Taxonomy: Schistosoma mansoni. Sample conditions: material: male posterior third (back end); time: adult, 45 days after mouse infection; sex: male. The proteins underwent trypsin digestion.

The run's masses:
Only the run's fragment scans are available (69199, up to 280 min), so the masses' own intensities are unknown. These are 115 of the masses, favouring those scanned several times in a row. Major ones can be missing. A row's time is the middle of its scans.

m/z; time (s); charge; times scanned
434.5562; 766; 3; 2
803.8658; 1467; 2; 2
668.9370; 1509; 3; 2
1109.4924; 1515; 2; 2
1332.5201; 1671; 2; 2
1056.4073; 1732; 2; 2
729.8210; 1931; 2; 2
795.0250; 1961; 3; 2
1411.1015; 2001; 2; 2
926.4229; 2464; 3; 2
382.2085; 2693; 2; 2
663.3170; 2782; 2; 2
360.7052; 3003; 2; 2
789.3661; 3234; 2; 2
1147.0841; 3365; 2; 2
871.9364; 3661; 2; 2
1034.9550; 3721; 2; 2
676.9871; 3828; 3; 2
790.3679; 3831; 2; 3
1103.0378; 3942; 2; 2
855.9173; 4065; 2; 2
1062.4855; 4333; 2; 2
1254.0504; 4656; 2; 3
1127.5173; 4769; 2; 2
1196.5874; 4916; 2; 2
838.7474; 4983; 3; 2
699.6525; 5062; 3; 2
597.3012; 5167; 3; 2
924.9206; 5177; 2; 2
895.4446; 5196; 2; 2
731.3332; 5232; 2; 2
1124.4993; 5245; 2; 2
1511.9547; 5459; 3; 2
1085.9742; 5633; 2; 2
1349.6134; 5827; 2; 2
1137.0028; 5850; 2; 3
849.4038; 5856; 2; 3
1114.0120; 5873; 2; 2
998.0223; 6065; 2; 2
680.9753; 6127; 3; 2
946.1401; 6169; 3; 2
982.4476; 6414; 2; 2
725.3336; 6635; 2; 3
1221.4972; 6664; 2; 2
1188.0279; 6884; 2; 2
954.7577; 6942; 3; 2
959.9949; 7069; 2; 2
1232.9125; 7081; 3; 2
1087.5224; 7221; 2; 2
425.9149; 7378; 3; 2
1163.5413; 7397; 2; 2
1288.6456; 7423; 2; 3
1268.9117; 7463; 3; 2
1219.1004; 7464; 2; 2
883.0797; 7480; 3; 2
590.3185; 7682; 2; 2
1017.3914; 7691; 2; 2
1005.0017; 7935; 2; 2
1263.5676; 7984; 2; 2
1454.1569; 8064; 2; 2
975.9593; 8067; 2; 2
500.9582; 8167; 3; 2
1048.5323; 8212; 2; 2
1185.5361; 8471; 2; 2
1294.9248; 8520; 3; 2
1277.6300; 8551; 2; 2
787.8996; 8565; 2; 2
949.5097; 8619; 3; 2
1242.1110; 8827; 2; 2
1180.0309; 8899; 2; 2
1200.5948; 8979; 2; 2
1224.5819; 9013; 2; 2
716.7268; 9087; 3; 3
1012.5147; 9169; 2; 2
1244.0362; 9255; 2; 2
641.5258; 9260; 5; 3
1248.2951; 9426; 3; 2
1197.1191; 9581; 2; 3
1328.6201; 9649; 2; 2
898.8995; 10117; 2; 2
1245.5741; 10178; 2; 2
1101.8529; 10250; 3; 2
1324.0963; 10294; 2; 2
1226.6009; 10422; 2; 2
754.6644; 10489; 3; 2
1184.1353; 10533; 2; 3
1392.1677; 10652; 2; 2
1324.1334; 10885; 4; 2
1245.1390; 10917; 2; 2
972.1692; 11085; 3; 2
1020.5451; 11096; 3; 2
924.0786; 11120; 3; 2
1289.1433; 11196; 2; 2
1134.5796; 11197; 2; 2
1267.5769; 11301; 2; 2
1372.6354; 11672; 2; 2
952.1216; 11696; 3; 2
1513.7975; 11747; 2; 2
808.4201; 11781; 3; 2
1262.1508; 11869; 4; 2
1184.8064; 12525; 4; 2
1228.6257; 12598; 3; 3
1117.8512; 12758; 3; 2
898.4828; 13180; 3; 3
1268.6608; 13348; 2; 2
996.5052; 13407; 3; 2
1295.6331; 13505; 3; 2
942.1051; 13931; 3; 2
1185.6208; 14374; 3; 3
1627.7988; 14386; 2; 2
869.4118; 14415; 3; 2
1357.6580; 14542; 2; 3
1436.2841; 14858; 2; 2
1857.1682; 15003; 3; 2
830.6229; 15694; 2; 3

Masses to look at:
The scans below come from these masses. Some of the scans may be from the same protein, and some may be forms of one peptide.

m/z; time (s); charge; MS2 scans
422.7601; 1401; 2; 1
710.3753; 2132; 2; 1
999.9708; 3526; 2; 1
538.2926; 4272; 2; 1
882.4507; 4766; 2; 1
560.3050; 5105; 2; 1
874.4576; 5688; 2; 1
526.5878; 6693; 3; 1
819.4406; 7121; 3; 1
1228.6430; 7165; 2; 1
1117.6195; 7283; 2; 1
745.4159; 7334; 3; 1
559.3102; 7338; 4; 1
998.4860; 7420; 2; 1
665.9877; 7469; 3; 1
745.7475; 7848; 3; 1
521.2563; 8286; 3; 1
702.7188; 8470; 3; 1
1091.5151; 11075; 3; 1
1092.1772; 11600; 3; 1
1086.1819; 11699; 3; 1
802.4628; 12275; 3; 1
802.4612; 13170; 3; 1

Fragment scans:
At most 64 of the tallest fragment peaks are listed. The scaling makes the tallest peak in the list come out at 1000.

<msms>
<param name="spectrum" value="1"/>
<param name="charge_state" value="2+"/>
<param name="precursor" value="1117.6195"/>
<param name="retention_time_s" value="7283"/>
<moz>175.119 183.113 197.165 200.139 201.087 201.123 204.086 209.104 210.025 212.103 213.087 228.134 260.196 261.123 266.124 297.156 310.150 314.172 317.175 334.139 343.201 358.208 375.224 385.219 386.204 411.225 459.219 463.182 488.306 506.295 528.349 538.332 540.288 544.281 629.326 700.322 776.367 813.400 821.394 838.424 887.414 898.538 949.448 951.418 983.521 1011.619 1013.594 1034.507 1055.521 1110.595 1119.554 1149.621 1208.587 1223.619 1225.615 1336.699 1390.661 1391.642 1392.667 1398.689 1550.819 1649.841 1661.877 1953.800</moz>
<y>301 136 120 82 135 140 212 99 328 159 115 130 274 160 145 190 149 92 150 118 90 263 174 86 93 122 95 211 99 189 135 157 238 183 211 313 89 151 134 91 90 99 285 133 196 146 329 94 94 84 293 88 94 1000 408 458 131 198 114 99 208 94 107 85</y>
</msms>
Peak labels: 1223.619 = y10, 1336.699 = y11, 700.322 = y5, 540.288 = y4, 1550.819 = y13, 538.332 = b5-H2O, 813.400 = y6, 1011.619 = b9, 411.225 = PALE internal, 1661.877 = y14-NH3, 898.538 = b8, 1055.521 = y8, 386.204 = y3-NH3, 314.172 = ALE internal, 385.219 = y3-H2O
Best hit: KINSIQTLLPALELC[Carbamidomethyl]HQQK (0.90)
Protein: Heat shock protein HSP60, putative (A0A3Q0KC41)

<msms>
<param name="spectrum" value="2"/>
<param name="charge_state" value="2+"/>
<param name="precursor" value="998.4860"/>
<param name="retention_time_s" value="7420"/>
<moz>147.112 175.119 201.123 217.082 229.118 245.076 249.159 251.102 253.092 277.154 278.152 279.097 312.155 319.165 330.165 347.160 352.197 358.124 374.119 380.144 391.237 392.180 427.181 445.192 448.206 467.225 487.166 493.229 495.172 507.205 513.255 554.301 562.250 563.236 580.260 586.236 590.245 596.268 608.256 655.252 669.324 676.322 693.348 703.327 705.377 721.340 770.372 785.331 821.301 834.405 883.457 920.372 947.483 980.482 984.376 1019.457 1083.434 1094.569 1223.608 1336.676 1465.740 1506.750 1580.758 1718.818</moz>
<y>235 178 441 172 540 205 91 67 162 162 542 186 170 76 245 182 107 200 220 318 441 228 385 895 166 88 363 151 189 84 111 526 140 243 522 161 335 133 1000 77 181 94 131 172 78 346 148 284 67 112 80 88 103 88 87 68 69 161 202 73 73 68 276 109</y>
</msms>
Peak labels: 1580.758 = y13-CH4SO, 1223.608 = y10-CH4SO, 175.119 = y1, 1094.569 = y9-CH4SO, 493.229 = b8++, 596.268 = b5, 834.405 = y7-CH4SO, 352.197 = b3, 467.225 = b4
Best hit: TLHDELEFIEGM[Oxidation]KFDR (0.60); or MPM[Oxidation]PSSLTPFSARC[Carbamidomethyl]QLR with an M+1 precursor (0.05)
More than one sequence is compatible with the scan.
Protein: Heat shock protein HSP60, putative (A0A3Q0KC41), if the peptide is right

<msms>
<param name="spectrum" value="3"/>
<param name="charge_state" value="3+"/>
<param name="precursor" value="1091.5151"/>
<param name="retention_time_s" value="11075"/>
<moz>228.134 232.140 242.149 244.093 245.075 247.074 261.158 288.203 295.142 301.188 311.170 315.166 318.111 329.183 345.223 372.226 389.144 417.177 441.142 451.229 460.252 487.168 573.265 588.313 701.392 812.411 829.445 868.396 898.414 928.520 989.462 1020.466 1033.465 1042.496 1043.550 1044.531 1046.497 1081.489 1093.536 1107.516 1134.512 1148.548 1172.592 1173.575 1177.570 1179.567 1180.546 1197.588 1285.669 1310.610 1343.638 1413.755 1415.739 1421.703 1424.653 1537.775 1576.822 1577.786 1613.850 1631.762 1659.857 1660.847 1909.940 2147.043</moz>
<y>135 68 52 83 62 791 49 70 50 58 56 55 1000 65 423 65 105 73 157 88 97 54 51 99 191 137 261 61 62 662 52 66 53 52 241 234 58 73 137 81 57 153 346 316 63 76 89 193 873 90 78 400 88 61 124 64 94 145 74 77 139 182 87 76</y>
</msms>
Peak labels: 318.111 = b3, 1285.669 = y11, 247.074 = b2, 928.520 = y8, 345.223 = y3, 1413.755 = y12, 1172.592 = y10, 829.445 = y7, 1043.550 = y9, 1044.531 = b11-H2O, 701.392 = y6, 1660.847 = y14-CH4SO isotope, 1659.857 = y14-CH4SO, 812.411 = y7-NH3, 228.134 = VQ internal, 588.313 = y5, 460.252 = y4, 1576.822 = y13, 1909.940 = y16, 244.093 = QD internal, 1179.567 = y20++, 417.177 = b4, 232.140 = y2, 329.183 = VATG internal, 245.075 = DE internal, 242.149 = QL internal
Best hit: DMAVATGGIVFGDEADM[Oxidation]YKLEDVQLQDLGR (0.99)
Protein: Heat shock protein HSP60, putative (A0A3Q0KC41)

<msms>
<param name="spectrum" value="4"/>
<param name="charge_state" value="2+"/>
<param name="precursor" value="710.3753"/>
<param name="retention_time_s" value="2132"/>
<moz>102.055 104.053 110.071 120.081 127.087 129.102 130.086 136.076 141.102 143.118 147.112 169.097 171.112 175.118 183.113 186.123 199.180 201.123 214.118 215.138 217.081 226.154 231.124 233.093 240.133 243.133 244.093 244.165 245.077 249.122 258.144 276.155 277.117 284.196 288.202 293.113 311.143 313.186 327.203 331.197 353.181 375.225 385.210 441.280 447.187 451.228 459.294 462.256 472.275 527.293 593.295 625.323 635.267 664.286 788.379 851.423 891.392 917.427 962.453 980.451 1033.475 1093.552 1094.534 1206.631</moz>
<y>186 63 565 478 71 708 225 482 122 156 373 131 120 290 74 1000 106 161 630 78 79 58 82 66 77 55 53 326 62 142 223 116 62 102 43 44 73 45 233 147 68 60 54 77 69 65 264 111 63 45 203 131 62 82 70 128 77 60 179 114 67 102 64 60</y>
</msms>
Peak labels: 186.123 = a2, 129.102 = y1-H2O, 214.118 = b2, 147.112 = y1, 244.165 = y2, 459.294 = y4, 327.203 = b3, 130.086 = y1-NH3, 102.055 = imm. E, 962.453 = y8-H2O, 331.197 = y3, 851.423 = y7, 1093.552 = y9, 441.280 = y4-H2O, 1206.631 = y10, 226.154 = y2-H2O, 313.186 = y3-H2O
Best hit: NVIIESSW[Dioxidation]KSPK (0.85)
Protein: Heat shock protein HSP60, putative (A0A3Q0KC41)

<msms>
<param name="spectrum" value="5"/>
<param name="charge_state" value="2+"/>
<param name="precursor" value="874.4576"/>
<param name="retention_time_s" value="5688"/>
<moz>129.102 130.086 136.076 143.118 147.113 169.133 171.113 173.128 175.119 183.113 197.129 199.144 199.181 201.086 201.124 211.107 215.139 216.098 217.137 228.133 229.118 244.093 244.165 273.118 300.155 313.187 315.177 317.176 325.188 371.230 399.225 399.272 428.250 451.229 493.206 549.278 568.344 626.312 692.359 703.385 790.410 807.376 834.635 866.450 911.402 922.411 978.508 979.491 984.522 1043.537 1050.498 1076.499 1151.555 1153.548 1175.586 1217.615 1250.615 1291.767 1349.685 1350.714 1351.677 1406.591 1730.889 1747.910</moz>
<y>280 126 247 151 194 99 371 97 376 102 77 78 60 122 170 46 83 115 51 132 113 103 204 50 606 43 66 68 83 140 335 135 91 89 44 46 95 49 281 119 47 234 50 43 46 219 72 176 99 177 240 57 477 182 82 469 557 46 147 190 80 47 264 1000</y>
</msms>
Peak labels: 1747.910 = precursor, 300.155 = b3, 1250.615 = y10, 1151.555 = y9, 175.119 = y1, 171.113 = b2, 399.225 = b4, 692.359 = y5, 1050.498 = y8, 807.376 = y6, 922.411 = y7, 143.118 = a2, 1349.685 = y11, 371.230 = a4
Best hit: VAEVVVTKDDC[Carbamidomethyl]LLMR (0.99)
Protein: Heat shock protein HSP60, putative (A0A3Q0KC41)

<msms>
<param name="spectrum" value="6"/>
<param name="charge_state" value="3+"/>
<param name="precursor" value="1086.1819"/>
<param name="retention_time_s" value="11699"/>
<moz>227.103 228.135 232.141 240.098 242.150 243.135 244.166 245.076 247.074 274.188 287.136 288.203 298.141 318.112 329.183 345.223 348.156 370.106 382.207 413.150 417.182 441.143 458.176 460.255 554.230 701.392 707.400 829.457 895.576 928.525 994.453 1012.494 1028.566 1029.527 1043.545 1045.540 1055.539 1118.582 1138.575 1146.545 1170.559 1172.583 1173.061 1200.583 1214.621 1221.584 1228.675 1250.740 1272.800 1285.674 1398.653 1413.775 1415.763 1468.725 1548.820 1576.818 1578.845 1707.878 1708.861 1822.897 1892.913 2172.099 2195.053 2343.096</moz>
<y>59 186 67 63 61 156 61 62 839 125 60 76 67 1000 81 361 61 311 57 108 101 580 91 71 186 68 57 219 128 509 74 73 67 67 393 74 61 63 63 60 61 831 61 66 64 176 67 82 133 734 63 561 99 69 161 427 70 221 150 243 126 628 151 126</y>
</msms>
Relative to scan 3, the neutral mass is about 16.00 Da lighter. The peaks in common include that scan's y6, y7, y8, y9, y10, y11, y12 and y13.
Peak labels: 318.112 = b3, 247.074 = b2, 1172.583 = y10, 1285.674 = y11, 1413.775 = y12, 928.525 = y8, 1576.818 = y13, 1043.545 = y9, 345.223 = y3, 1822.897 = y15, 1707.878 = y14, 829.457 = y7, 228.135 = VQ internal, 243.135 = LE internal, 2195.053 = y19, 417.182 = b4, 329.183 = VATG internal, 460.255 = y4, 701.392 = y6, 232.141 = y2, 245.076 = DE internal, 242.150 = QL internal, 287.136 = ATGG internal, 707.400 = y12++
Best hit: DMAVATGGIVFGDEADMYKLEDVQLQDLGR (0.90)
Protein: Heat shock protein HSP60, putative (A0A3Q0KC41)

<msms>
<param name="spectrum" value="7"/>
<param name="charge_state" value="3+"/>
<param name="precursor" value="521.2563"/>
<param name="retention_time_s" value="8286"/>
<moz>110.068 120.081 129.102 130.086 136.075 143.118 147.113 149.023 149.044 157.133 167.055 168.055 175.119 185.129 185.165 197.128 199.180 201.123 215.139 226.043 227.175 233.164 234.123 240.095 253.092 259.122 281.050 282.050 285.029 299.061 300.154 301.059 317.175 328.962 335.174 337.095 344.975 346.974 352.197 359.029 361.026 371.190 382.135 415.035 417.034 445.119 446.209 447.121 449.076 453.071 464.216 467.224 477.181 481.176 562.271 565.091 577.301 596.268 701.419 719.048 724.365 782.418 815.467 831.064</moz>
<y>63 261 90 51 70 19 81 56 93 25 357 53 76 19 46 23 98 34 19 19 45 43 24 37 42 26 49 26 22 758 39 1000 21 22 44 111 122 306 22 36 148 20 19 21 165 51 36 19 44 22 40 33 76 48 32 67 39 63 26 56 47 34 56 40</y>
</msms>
Peak labels: 120.081 = imm. F, 129.102 = y1-H2O, 147.113 = y1, 596.268 = b5, 130.086 = y1-NH3, 724.365 = y6, 335.174 = y3, 464.216 = y4, 577.301 = y5, 446.209 = y4-H2O, 467.224 = b4, 197.128 = b2-H2O, 352.197 = b3, 215.139 = b2
Best hit: TLHDELEFIEGMK (0.90)
Protein: Heat shock protein HSP60, putative (A0A3Q0KC41)

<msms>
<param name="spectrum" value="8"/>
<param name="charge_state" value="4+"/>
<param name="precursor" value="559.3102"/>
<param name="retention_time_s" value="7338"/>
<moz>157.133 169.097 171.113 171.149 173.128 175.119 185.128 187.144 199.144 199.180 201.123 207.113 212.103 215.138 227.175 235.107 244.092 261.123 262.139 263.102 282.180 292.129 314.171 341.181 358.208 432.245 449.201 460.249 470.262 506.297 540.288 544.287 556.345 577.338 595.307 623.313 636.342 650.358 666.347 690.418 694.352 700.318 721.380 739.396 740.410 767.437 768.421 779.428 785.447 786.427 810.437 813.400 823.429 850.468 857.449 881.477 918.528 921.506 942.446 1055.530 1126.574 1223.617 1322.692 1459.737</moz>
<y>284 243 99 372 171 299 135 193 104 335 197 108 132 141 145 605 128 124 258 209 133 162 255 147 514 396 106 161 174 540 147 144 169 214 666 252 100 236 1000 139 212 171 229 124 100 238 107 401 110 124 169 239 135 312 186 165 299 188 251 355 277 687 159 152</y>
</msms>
The same neutral mass as scan 1, at another charge. Recurring here: scan 1's y4, y5, y6, y8 and y10.
Peak labels: 1223.617 = y10, 1055.530 = y8, 1126.574 = y9, 942.446 = y7, 813.400 = y6, 767.437 = b7-H2O, 700.318 = y5, 556.345 = b5, 540.288 = y4, 785.447 = b7, 768.421 = b7-NH3
Best hit: KINSIQTLLPALELC[Carbamidomethyl]HQQK (0.90)
Protein: Heat shock protein HSP60, putative (A0A3Q0KC41)

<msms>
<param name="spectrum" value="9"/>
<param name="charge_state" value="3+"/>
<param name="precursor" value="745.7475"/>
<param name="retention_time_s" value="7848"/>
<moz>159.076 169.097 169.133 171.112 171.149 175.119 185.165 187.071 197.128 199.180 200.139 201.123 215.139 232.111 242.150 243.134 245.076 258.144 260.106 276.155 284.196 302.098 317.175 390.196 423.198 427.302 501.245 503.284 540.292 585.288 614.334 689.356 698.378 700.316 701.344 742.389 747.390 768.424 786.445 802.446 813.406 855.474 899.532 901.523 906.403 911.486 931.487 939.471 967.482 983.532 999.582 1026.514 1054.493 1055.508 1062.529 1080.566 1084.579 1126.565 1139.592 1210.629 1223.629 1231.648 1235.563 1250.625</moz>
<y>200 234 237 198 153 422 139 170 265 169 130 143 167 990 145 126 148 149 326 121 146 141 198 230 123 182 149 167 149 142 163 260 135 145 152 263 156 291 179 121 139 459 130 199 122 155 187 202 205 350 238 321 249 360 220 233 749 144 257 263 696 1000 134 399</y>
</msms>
Peak labels: 1223.629 = y10, 768.424 = b7-H2O, 931.487 = y16-NH3++, 786.445 = b7, 540.292 = y4, 258.144 = y2-NH3, 700.316 = y5, 1126.565 = y9, 813.406 = y6, 899.532 = b8
Best hit: KIN[Deamidated]SIQTLLPALELC[Carbamidomethyl]HQQK (0.50); or KINSIQ[Deamidated]TLLPALELC[Carbamidomethyl]HQQK (0.15)
The peaks do not settle the modification site.
Protein: Heat shock protein HSP60, putative (A0A3Q0KC41), if the peptide is right

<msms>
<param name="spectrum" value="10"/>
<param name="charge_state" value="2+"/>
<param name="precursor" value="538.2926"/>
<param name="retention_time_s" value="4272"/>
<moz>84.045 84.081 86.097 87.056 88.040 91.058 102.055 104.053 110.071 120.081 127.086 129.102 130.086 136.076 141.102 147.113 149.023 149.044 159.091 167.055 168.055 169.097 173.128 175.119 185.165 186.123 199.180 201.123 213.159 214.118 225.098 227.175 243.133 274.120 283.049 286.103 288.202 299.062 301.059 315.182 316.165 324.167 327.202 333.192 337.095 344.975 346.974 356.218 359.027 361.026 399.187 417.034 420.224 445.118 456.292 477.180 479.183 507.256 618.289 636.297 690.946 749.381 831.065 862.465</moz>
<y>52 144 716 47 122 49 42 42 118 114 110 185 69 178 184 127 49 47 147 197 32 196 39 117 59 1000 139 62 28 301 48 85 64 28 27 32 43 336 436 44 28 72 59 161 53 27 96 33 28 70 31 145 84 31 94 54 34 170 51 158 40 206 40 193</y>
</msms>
Relative to scan 4, this peptide measures about 344.17 Da lighter. Shared peaks include scan 4's b2, b3 and y1. Moved by the same mass: that scan's y7 to 507.256 (y4 here), y9 to 749.381 (y6 here), y10 to 862.465 (y7 here).
Peak labels: 186.123 = a2, 86.097 = imm. L/I, 214.118 = b2, 749.381 = y6, 862.465 = y7, 129.102 = y1-H2O, 507.256 = y4, 333.192 = y2, 636.297 = y5, 159.091 = imm. W, 84.081 = imm. K-NH3, 199.180 = II-CO internal, 147.113 = y1, 227.175 = II internal, 420.224 = y3, 130.086 = y1-NH3, 243.133 = IE internal, 185.165 = VI-CO internal, 327.202 = b3, 84.045 = imm. E-H2O, 618.289 = y5-H2O, 87.056 = a1, 315.182 = y2-H2O, 102.055 = imm. E, 356.218 = IIE internal, 274.120 = SW internal, 316.165 = y2-NH3, 213.159 = VI internal
Best hit: NVIIESSWK (0.99)
Protein: Heat shock protein HSP60, putative (A0A3Q0KC41)

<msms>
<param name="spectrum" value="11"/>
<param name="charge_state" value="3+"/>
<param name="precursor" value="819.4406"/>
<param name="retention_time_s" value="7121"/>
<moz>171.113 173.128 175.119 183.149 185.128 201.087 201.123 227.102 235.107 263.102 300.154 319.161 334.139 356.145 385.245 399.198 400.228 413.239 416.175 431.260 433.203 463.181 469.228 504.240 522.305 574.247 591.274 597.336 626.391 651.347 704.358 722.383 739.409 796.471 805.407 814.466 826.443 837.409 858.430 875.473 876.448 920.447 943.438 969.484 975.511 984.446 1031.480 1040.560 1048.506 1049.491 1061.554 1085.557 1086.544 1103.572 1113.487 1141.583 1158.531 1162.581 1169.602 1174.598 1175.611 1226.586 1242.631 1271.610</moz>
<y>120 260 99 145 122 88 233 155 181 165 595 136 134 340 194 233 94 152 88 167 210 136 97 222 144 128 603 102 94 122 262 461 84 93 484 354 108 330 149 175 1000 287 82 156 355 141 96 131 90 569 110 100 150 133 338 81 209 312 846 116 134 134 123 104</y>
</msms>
Peak labels: 876.448 = y9, 1169.602 = b11, 591.274 = y6, 805.407 = y8, 975.511 = y10, 814.466 = b8, 356.145 = PEE internal, 704.358 = y7, 173.128 = a2, 201.123 = b2, 504.240 = y5, 433.203 = y4, 385.245 = VATI internal, 227.102 = PE internal, 1086.544 = y11-NH3, 858.430 = y9-H2O, 319.161 = y3, 1175.611 = y12 isotope, 1103.572 = y11, 1040.560 = b10, 574.247 = y6-NH3, 185.128 = IA internal, 171.113 = VA internal, 1174.598 = y12, 826.443 = b16++, 1085.557 = y11-H2O, 469.228 = PEEI internal, 626.391 = b6, 416.175 = y4-NH3
Best hit: SLSKPISTPEEIAQVATISANGDK (0.90)
Protein: Heat shock protein HSP60, putative (A0A3Q0KC41)

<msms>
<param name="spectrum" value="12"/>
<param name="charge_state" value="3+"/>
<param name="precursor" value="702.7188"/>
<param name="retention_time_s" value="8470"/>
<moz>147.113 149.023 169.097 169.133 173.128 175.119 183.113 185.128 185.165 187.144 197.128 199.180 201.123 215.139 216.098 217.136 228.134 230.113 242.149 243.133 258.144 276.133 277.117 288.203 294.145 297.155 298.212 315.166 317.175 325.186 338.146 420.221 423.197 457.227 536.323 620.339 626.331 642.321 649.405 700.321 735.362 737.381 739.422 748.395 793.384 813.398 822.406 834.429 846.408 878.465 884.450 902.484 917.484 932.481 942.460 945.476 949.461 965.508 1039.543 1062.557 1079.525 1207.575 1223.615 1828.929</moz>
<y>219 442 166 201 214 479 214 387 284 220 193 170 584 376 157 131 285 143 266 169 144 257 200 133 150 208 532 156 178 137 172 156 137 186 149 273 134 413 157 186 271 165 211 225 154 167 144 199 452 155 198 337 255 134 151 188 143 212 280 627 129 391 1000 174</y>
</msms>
Against scan 8, this peptide measures about 128.08 Da lighter. Shared peaks include scan 8's y5, y6, y7 and y10.
Peak labels: 1223.615 = y10, 228.134 = b2, 147.113 = y1, 297.155 = b3-H2O, 700.321 = y5, 813.398 = y6, 315.166 = b3, 942.460 = y7, 258.144 = y2-NH3
Best hit: INSIQTLLPALELC[Carbamidomethyl]HQQK (0.90)
Protein: Heat shock protein HSP60, putative (A0A3Q0KC41)
Probably co-isolated: EHAPSIIFMDEVDSIGSTR [z=3] - 175.119 = y1, 338.146 = b3, 420.221 = y4, 620.339 = y6, 735.362 = y7, 748.395 = b7, 834.429 = y8

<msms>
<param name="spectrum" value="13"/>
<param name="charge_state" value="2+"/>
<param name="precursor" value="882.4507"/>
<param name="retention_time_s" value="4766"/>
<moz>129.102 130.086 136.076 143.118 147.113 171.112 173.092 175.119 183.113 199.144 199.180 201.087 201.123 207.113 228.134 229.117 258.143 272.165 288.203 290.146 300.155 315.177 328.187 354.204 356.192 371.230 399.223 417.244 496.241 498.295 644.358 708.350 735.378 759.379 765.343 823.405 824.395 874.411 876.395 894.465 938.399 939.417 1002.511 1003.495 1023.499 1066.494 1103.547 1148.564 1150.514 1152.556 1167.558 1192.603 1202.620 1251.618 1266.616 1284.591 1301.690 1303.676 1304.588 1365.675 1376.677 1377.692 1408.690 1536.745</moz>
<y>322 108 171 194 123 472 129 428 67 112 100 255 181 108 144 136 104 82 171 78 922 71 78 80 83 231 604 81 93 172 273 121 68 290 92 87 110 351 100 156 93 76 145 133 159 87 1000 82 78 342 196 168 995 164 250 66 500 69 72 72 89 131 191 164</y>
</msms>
Relative to scan 5, this peptide measures about 15.99 Da heavier. Shared peaks include scan 5's b2, b3, b4 and y1. Shifted by that mass: that scan's y5 to 708.350, y7 to 938.399, y8 to 1066.494, y9 to 1167.558, y10 to 1266.616.
Peak labels: 1103.547 = y9-CH4SO, 1202.620 = y10-CH4SO, 300.155 = b3, 399.223 = b4, 1301.690 = y11-CH4SO, 171.112 = b2, 175.119 = y1, 874.411 = y7-CH4SO, 759.379 = y6-CH4SO, 1266.616 = y10, 371.230 = a4, 1167.558 = y9, 143.118 = a2, 498.295 = b5, 708.350 = y5, 824.395 = y14-NH3++, 938.399 = y7, 1066.494 = y8, 1150.514 = y9-NH3, 328.187 = EVV internal, 1365.675 = y11
Best hit: VAEVVVTKDDC[Carbamidomethyl]LLM[Oxidation]R (0.99)
Protein: Heat shock protein HSP60, putative (A0A3Q0KC41)

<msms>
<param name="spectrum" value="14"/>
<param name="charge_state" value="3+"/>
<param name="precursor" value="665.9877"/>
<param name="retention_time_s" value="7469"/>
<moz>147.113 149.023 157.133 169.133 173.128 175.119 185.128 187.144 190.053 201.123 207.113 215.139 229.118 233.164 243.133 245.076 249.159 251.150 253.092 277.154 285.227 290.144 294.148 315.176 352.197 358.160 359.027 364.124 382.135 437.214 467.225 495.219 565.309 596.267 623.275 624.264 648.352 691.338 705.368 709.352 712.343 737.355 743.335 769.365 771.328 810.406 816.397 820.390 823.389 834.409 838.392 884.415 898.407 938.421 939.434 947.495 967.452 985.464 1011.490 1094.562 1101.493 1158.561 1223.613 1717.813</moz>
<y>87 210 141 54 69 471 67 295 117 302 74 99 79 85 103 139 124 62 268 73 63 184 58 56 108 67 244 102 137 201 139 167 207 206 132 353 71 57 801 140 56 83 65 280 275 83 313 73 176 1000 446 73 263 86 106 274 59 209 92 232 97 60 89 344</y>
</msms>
Relative to scan 7, this peptide measures about 434.19 Da heavier. Recurring here: that scan's b2, b3, b4 and b5. Shifted by that mass: scan 7's y3 to 769.365 (y6 here), y4 to 898.407 (y7 here), y5 to 1011.490 (y8 here), y6 to 1158.561 (y9 here).
Peak labels: 834.409 = y7-CH4SO, 705.368 = y6-CH4SO, 175.119 = y1, 838.392 = b7, 1717.813 = y14-CH4SO, 187.144 = a2, 769.365 = y6, 947.495 = y8-CH4SO, 898.407 = y7, 1094.562 = y9-CH4SO, 985.464 = b8, 565.309 = y4, 596.267 = b5, 437.214 = y3, 290.144 = y2, 495.219 = LHDE internal, 709.352 = b6, 467.225 = b4, 382.135 = HDE internal, 352.197 = b3, 939.434 = y15-NH3++, 364.124 = HDE-H2O internal, 215.139 = b2, 1011.490 = y8, 820.390 = b7-H2O, 358.160 = DEL internal, 1158.561 = y9, 967.452 = b8-H2O, 691.338 = b6-H2O, 712.343 = y5
Best hit: TLHDELEFIEGM[Oxidation]KFDR (0.99)
Protein: Heat shock protein HSP60, putative (A0A3Q0KC41)

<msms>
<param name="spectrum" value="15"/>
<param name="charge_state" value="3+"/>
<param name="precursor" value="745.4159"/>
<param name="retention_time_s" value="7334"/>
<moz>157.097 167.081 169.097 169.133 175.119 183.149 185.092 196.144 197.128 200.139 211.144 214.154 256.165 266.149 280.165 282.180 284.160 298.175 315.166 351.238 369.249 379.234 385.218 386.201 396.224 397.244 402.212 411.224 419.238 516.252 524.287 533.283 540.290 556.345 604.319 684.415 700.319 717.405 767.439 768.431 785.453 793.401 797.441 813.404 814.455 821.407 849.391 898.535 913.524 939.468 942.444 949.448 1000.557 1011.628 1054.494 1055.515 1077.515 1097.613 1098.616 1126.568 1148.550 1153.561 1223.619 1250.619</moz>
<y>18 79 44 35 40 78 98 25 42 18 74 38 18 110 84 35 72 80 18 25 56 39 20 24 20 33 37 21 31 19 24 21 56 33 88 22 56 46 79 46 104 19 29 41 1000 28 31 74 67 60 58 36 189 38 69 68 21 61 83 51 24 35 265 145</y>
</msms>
The same neutral mass as scan 1, in a different charge state. The peaks in common include scan 1's b8, b9, y4, y5, y6 and y10.
Peak labels: 1223.619 = y10, 785.453 = b7, 767.439 = b7-H2O, 898.535 = b8, 942.444 = y7, 540.290 = y4, 700.319 = y5, 1126.568 = y9, 768.431 = b7-NH3, 813.404 = y6, 1011.628 = b9, 282.180 = LPA internal, 556.345 = b5, 386.201 = y3-NH3, 411.224 = PALE internal, 385.218 = y3-H2O, 516.252 = LELC[Carbamidomethyl] internal, 315.166 = INS internal
Best hit: KINSIQTLLPALELC[Carbamidomethyl]HQQK (0.99)
Protein: Heat shock protein HSP60, putative (A0A3Q0KC41)

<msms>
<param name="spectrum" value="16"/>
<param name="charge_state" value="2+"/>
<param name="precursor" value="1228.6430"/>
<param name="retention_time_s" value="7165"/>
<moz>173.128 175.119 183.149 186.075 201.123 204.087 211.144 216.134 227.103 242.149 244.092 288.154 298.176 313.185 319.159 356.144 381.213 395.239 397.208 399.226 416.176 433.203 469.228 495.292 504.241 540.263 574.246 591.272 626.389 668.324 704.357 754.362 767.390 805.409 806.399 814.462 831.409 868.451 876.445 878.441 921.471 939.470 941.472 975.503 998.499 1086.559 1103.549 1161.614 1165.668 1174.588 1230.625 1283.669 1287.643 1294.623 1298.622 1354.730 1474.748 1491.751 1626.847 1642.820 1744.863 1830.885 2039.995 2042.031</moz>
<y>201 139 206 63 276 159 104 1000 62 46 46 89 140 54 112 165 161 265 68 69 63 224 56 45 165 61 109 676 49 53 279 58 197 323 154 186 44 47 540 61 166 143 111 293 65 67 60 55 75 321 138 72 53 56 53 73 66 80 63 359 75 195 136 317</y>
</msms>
Same neutral mass as scan 11, at another charge. The peaks in common include that scan's y5, y6, y7, y8, y9, y10, y11 and y12.
Peak labels: 216.134 = SK internal, 591.272 = y6, 876.445 = y9, 1642.820 = y16, 805.409 = y8, 1174.588 = y12, 975.503 = y10, 704.357 = y7, 201.123 = b2, 433.203 = y4, 183.149 = PI-CO internal, 173.128 = a2, 1830.885 = y18, 814.462 = b8, 356.144 = PEE internal, 504.241 = y5, 298.176 = PIS internal, 319.159 = y3, 574.246 = y6-NH3, 211.144 = PI internal, 288.154 = b3, 399.226 = b4-NH3, 1086.559 = y11-NH3, 416.176 = y4-NH3, 227.103 = PE internal, 540.263 = PEEIA internal, 1103.549 = y11, 469.228 = PEEI internal, 313.185 = SKP internal, 668.324 = PEEIAQ internal, 626.389 = b6, 868.451 = b17-NH3++, 495.292 = b5-H2O
Best hit: SLSKPISTPEEIAQVATISANGDK (0.99)
Protein: Heat shock protein HSP60, putative (A0A3Q0KC41)

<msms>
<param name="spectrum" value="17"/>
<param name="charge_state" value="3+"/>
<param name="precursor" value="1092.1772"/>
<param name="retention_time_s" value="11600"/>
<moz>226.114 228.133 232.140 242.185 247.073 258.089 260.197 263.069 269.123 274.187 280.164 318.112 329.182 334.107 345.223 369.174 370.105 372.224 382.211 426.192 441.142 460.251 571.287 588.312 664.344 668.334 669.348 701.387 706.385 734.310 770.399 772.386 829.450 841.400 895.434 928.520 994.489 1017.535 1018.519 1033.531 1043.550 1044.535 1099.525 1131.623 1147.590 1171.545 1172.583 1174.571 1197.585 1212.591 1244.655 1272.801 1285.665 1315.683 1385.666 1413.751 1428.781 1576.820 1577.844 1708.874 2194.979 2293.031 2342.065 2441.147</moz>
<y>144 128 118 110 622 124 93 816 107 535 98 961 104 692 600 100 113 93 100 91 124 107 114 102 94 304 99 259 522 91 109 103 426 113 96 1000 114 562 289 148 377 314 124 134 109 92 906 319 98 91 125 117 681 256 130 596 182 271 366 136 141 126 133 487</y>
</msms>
Peak labels: 928.520 = y8, 1172.583 = y10, 263.069 = b2, 334.107 = b3, 1285.665 = y11, 345.223 = y3, 1413.751 = y12, 829.450 = y7, 1043.550 = y9, 1576.820 = y13, 701.387 = y6, 228.133 = VQ internal, 232.140 = y2, 571.287 = y5-NH3, 242.185 = KL internal, 460.251 = y4, 329.182 = AVGT internal, 588.312 = y5, 369.174 = b4-CH4SO
Best hit: DM[Oxidation]AVGTGGIVFGDEADM[Oxidation]YKLEDVQLQDLGR (0.90)
Protein: a variant or close relative of Heat shock protein HSP60, putative (A0A3Q0KC41)

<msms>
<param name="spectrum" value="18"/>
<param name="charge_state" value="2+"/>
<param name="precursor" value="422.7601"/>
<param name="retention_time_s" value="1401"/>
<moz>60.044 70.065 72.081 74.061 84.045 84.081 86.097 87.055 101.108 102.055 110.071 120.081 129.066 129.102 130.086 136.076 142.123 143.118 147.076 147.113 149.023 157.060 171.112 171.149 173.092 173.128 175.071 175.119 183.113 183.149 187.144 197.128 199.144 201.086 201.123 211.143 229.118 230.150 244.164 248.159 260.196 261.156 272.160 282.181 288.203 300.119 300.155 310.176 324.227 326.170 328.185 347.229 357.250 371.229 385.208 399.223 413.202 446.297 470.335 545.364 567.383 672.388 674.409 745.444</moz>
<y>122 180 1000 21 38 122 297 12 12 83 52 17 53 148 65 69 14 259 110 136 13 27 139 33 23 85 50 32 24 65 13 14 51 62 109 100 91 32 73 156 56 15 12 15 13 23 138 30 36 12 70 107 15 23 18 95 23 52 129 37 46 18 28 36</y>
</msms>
Compared with scan 5, the neutral mass is about 903.39 Da lighter. Shared peaks include scan 5's b2, b3 and b4. Shifted by that mass: that scan's y9 to 248.159 (y2 here), y10 to 347.229 (y3 here), y11 to 446.297 (y4 here).
Peak labels: 72.081 = imm. V, 143.118 = a2, 248.159 = y2, 129.102 = y1-H2O, 171.112 = b2, 300.155 = b3, 147.113 = y1, 84.081 = imm. K-NH3, 201.123 = VT internal, 347.229 = y3, 399.223 = b4, 229.118 = EV internal, 173.128 = VT-CO internal, 102.055 = imm. E, 328.185 = EVV internal, 130.086 = y1-NH3, 201.086 = AE internal, 446.297 = y4, 199.144 = VV internal, 84.045 = imm. E-H2O, 545.364 = y5, 745.444 = y7, 171.149 = VV-CO internal, 230.150 = y2-H2O, 310.176 = EVV-H2O internal, 674.409 = y6, 183.113 = VT-H2O internal, 371.229 = a4, 173.092 = AE-CO internal, 74.061 = imm. T, 101.108 = imm. K, 272.160 = a3
Best hit: VAEVVVTK (0.99)
Protein: Heat shock protein HSP60, putative (A0A3Q0KC41)

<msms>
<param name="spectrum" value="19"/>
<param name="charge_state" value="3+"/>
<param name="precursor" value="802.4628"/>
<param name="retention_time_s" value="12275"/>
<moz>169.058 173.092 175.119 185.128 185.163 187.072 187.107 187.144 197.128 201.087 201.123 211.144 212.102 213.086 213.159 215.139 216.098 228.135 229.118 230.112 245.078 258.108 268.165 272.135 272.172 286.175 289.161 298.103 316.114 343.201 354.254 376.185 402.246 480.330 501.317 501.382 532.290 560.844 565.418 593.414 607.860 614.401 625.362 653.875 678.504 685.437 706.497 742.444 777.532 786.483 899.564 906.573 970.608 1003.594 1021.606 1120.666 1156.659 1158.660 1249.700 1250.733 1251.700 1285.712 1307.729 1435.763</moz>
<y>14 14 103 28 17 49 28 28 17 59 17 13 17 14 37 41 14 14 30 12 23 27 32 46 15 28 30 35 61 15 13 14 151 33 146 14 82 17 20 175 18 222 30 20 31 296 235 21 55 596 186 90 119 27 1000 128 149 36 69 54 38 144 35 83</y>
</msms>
Peak labels: 1021.606 = b9, 786.483 = y7, 685.437 = y6, 706.497 = b6, 614.401 = y5, 899.564 = y8, 593.414 = b5, 402.246 = y3, 1156.659 = y11, 501.317 = y4, 1285.712 = y12, 1120.666 = b10, 970.608 = y9, 175.119 = y1, 906.573 = b8, 1435.763 = b13, 1249.700 = b11, 316.114 = AED internal, 201.087 = AE internal, 777.532 = b7, 187.072 = EG internal, 272.135 = y2-NH3, 215.139 = LT internal, 213.159 = LV internal, 298.103 = AED-H2O internal, 480.330 = b4, 268.165 = ALT-H2O internal, 678.504 = a6, 229.118 = VE internal, 625.362 = b11++, 289.161 = y2, 286.175 = ALT internal, 187.144 = LT-CO internal, 185.128 = IA internal, 258.108 = GEA internal, 1003.594 = b9-H2O, 245.078 = ED internal, 565.418 = a5, 653.875 = b12++, 201.123 = VE-CO internal, 560.844 = b10++, 197.128 = LT-H2O internal, 185.163 = LV-CO internal, 173.092 = TA internal, 228.135 = LN internal, 211.144 = PL internal
Best hit: RPLLIIAEDVEGEALTALVLNR (0.99)
Protein: Heat shock protein HSP60, putative (A0A3Q0KC41)

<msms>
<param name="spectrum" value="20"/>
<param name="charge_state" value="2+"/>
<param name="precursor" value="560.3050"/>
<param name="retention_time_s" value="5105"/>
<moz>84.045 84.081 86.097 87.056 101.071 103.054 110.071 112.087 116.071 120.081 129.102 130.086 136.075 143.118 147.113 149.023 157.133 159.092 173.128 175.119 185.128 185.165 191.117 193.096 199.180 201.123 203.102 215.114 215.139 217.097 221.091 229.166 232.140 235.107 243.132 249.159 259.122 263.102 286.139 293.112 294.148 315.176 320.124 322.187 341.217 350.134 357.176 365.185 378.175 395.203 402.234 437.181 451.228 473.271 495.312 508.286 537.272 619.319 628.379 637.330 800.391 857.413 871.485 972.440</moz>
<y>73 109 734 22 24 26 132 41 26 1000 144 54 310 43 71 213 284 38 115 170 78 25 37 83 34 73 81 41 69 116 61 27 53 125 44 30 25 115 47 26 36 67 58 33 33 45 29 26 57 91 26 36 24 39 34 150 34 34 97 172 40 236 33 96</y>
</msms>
Peak labels: 86.097 = imm. L/I, 157.133 = a2, 129.102 = y1-H2O, 84.081 = imm. K-NH3, 185.128 = b2, 147.113 = y1, 130.086 = y1-NH3, 286.139 = IGD internal, 473.271 = y5-CH4SO, 294.148 = y2, 537.272 = y5, 871.485 = y9-CH4SO, 357.176 = b4, 402.234 = y4-CH4SO, 365.185 = y3
Best hit: AIGDLIATAM[Oxidation]K (0.99)
Protein: Heat shock protein HSP60, putative (A0A3Q0KC41)
Probably co-isolated: FDGYELYGR [z=2] - 175.119 = y1, 232.140 = y2, 263.102 = b2, 320.124 = b3, 395.203 = y3, 508.286 = y4, 637.330 = y5, 800.391 = y6, 857.413 = y7, 972.440 = y8

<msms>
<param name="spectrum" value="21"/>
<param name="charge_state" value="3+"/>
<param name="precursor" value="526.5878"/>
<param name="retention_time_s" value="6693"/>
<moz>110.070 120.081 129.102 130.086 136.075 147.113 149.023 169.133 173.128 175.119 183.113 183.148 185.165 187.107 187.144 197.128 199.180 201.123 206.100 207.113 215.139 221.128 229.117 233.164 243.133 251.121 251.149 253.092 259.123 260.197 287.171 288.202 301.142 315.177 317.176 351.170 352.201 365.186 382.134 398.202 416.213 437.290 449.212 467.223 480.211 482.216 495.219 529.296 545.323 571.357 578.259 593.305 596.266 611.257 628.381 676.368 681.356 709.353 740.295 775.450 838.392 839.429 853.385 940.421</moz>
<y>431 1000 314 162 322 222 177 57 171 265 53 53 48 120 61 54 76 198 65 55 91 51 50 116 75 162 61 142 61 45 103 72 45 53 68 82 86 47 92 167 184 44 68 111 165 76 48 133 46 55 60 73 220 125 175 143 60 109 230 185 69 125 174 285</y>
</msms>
Relative to scan 7, this peptide measures about 15.99 Da heavier. Recurring here: scan 7's b2, b3, b4, b5 and y1. Shifted by that mass: that scan's y3 to 351.170, y4 to 480.211.
Peak labels: 120.081 = imm. F, 110.070 = imm. H, 129.102 = y1-H2O, 147.113 = y1, 596.266 = b5, 416.213 = y4-CH4SO, 480.211 = y4, 130.086 = y1-NH3, 676.368 = y6-CH4SO, 529.296 = y5-CH4SO, 467.223 = b4, 709.353 = b6, 287.171 = y3-CH4SO, 382.134 = HDE internal, 215.139 = b2, 352.201 = b3, 351.170 = y3, 838.392 = b7, 449.212 = b4-H2O, 187.144 = a2, 578.259 = b5-H2O, 681.356 = a6, 197.128 = b2-H2O, 495.219 = LHDE internal
Best hit: TLHDELEFIEGM[Oxidation]K (0.99)
Protein: Heat shock protein HSP60, putative (A0A3Q0KC41)

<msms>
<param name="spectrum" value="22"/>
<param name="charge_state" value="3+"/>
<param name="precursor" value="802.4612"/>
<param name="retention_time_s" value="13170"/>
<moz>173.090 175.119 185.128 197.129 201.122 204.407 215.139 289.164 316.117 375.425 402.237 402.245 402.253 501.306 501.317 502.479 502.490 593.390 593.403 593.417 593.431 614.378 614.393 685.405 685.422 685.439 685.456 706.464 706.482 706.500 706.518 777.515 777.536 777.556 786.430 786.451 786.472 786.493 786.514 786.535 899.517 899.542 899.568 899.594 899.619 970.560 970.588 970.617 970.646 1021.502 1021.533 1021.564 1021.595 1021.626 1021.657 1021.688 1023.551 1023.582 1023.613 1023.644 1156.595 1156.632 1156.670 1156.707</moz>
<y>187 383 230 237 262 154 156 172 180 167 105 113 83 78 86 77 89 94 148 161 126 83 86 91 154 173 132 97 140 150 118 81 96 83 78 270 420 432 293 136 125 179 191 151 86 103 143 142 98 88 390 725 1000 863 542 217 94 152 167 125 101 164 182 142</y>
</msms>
The same precursor as scan 19, but 15 min later. Shared peaks include scan 19's y3, y4, y5, y6, y7, y8, y9 and y11.
Peak labels: 1021.595 = b9, 786.493 = y7, 175.119 = y1, 899.568 = y8, 1156.670 = y11, 316.117 = AED internal, 685.439 = y6, 289.164 = y2, 593.417 = b5, 706.500 = b6, 970.617 = y9, 402.245 = y3, 777.536 = b7, 501.317 = y4, 614.393 = y5
Best hit: RPLLIIAEDVEGEALTALVLNR (0.99)
Protein: Heat shock protein HSP60, putative (A0A3Q0KC41)

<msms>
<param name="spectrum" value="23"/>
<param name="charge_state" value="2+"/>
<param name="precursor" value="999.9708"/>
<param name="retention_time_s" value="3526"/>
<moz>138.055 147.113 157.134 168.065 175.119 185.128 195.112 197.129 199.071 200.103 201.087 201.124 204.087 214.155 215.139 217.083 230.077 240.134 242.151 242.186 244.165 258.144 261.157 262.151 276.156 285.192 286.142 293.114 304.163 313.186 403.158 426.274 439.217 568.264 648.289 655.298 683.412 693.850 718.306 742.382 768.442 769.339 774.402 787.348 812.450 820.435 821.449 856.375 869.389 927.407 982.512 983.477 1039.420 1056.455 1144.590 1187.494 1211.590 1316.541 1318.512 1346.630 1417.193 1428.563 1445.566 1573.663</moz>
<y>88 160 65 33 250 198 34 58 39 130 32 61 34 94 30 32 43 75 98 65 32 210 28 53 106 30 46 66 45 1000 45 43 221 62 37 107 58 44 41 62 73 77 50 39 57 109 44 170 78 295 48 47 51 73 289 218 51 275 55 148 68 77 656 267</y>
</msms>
Peak labels: 313.186 = b3, 1445.566 = y12, 927.407 = y8, 1316.541 = y11, 1573.663 = y13, 439.217 = y3, 1187.494 = y10, 258.144 = y2-H2O, 185.128 = b2, 856.375 = y7, 147.113 = y1, 200.103 = AQ internal, 655.298 = y5, 276.156 = y2, 242.151 = QI internal, 214.155 = QI-CO internal, 769.339 = y6, 1428.563 = y12-NH3, 1056.455 = y9, 293.114 = EY internal, 157.134 = a2, 242.186 = IK internal, 568.264 = y4, 683.412 = b6, 812.450 = b7, 1039.420 = y9-NH3, 426.274 = b4, 199.071 = SE-H2O internal, 787.348 = y13++, 201.087 = EA internal, 217.083 = SE internal, 285.192 = a3
Best hit: IAQIKEEMEASNSEYEK (0.99)
Protein: Heat shock protein HSP60, putative (A0A3Q0KC41)

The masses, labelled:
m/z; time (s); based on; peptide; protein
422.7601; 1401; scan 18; VAEVVVTK; Heat shock protein HSP60, putative (A0A3Q0KC41)
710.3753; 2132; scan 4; NVIIESSW[Dioxidation]KSPK; Heat shock protein HSP60, putative (A0A3Q0KC41)
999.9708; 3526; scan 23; IAQIKEEMEASNSEYEK; Heat shock protein HSP60, putative (A0A3Q0KC41)
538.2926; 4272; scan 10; NVIIESSWK; Heat shock protein HSP60, putative (A0A3Q0KC41)
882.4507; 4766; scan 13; VAEVVVTKDDC[Carbamidomethyl]LLM[Oxidation]R; Heat shock protein HSP60, putative (A0A3Q0KC41)
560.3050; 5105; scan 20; AIGDLIATAM[Oxidation]K; Heat shock protein HSP60, putative (A0A3Q0KC41)
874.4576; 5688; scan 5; VAEVVVTKDDC[Carbamidomethyl]LLMR; Heat shock protein HSP60, putative (A0A3Q0KC41)
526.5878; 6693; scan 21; TLHDELEFIEGM[Oxidation]K; Heat shock protein HSP60, putative (A0A3Q0KC41)
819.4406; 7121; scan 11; SLSKPISTPEEIAQVATISANGDK; Heat shock protein HSP60, putative (A0A3Q0KC41)
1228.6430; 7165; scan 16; SLSKPISTPEEIAQVATISANGDK; Heat shock protein HSP60, putative (A0A3Q0KC41)
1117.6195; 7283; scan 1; KINSIQTLLPALELC[Carbamidomethyl]HQQK; Heat shock protein HSP60, putative (A0A3Q0KC41)
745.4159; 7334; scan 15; KINSIQTLLPALELC[Carbamidomethyl]HQQK; Heat shock protein HSP60, putative (A0A3Q0KC41)
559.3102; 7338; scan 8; KINSIQTLLPALELC[Carbamidomethyl]HQQK; Heat shock protein HSP60, putative (A0A3Q0KC41)
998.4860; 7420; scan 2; TLHDELEFIEGM[Oxidation]KFDR (uncertain); Heat shock protein HSP60, putative (A0A3Q0KC41), if the peptide is right
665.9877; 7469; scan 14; TLHDELEFIEGM[Oxidation]KFDR; Heat shock protein HSP60, putative (A0A3Q0KC41)
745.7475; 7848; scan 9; KIN[Deamidated]SIQTLLPALELC[Carbamidomethyl]HQQK (only a guess); Heat shock protein HSP60, putative (A0A3Q0KC41), if the peptide is right
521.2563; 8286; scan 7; TLHDELEFIEGMK; Heat shock protein HSP60, putative (A0A3Q0KC41)
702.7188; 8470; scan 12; INSIQTLLPALELC[Carbamidomethyl]HQQK; Heat shock protein HSP60, putative (A0A3Q0KC41)
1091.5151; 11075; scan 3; DMAVATGGIVFGDEADM[Oxidation]YKLEDVQLQDLGR; Heat shock protein HSP60, putative (A0A3Q0KC41)
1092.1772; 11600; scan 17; DM[Oxidation]AVGTGGIVFGDEADM[Oxidation]YKLEDVQLQDLGR; a variant or close relative of Heat shock protein HSP60, putative (A0A3Q0KC41)
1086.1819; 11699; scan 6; DMAVATGGIVFGDEADMYKLEDVQLQDLGR; Heat shock protein HSP60, putative (A0A3Q0KC41)
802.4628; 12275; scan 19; RPLLIIAEDVEGEALTALVLNR; Heat shock protein HSP60, putative (A0A3Q0KC41)
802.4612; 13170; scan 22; RPLLIIAEDVEGEALTALVLNR; Heat shock protein HSP60, putative (A0A3Q0KC41)

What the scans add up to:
- Scans 1, 3, 4, 5, 6, 7, 8, 10, 11, 12, 13, 14, 15, 16, 17, 18, 19, 20, 21, 22 and 23: 14 peptides of Heat shock protein HSP60, putative (A0A3Q0KC41) or of its close relatives. Scans 2 and 9 may belong here too.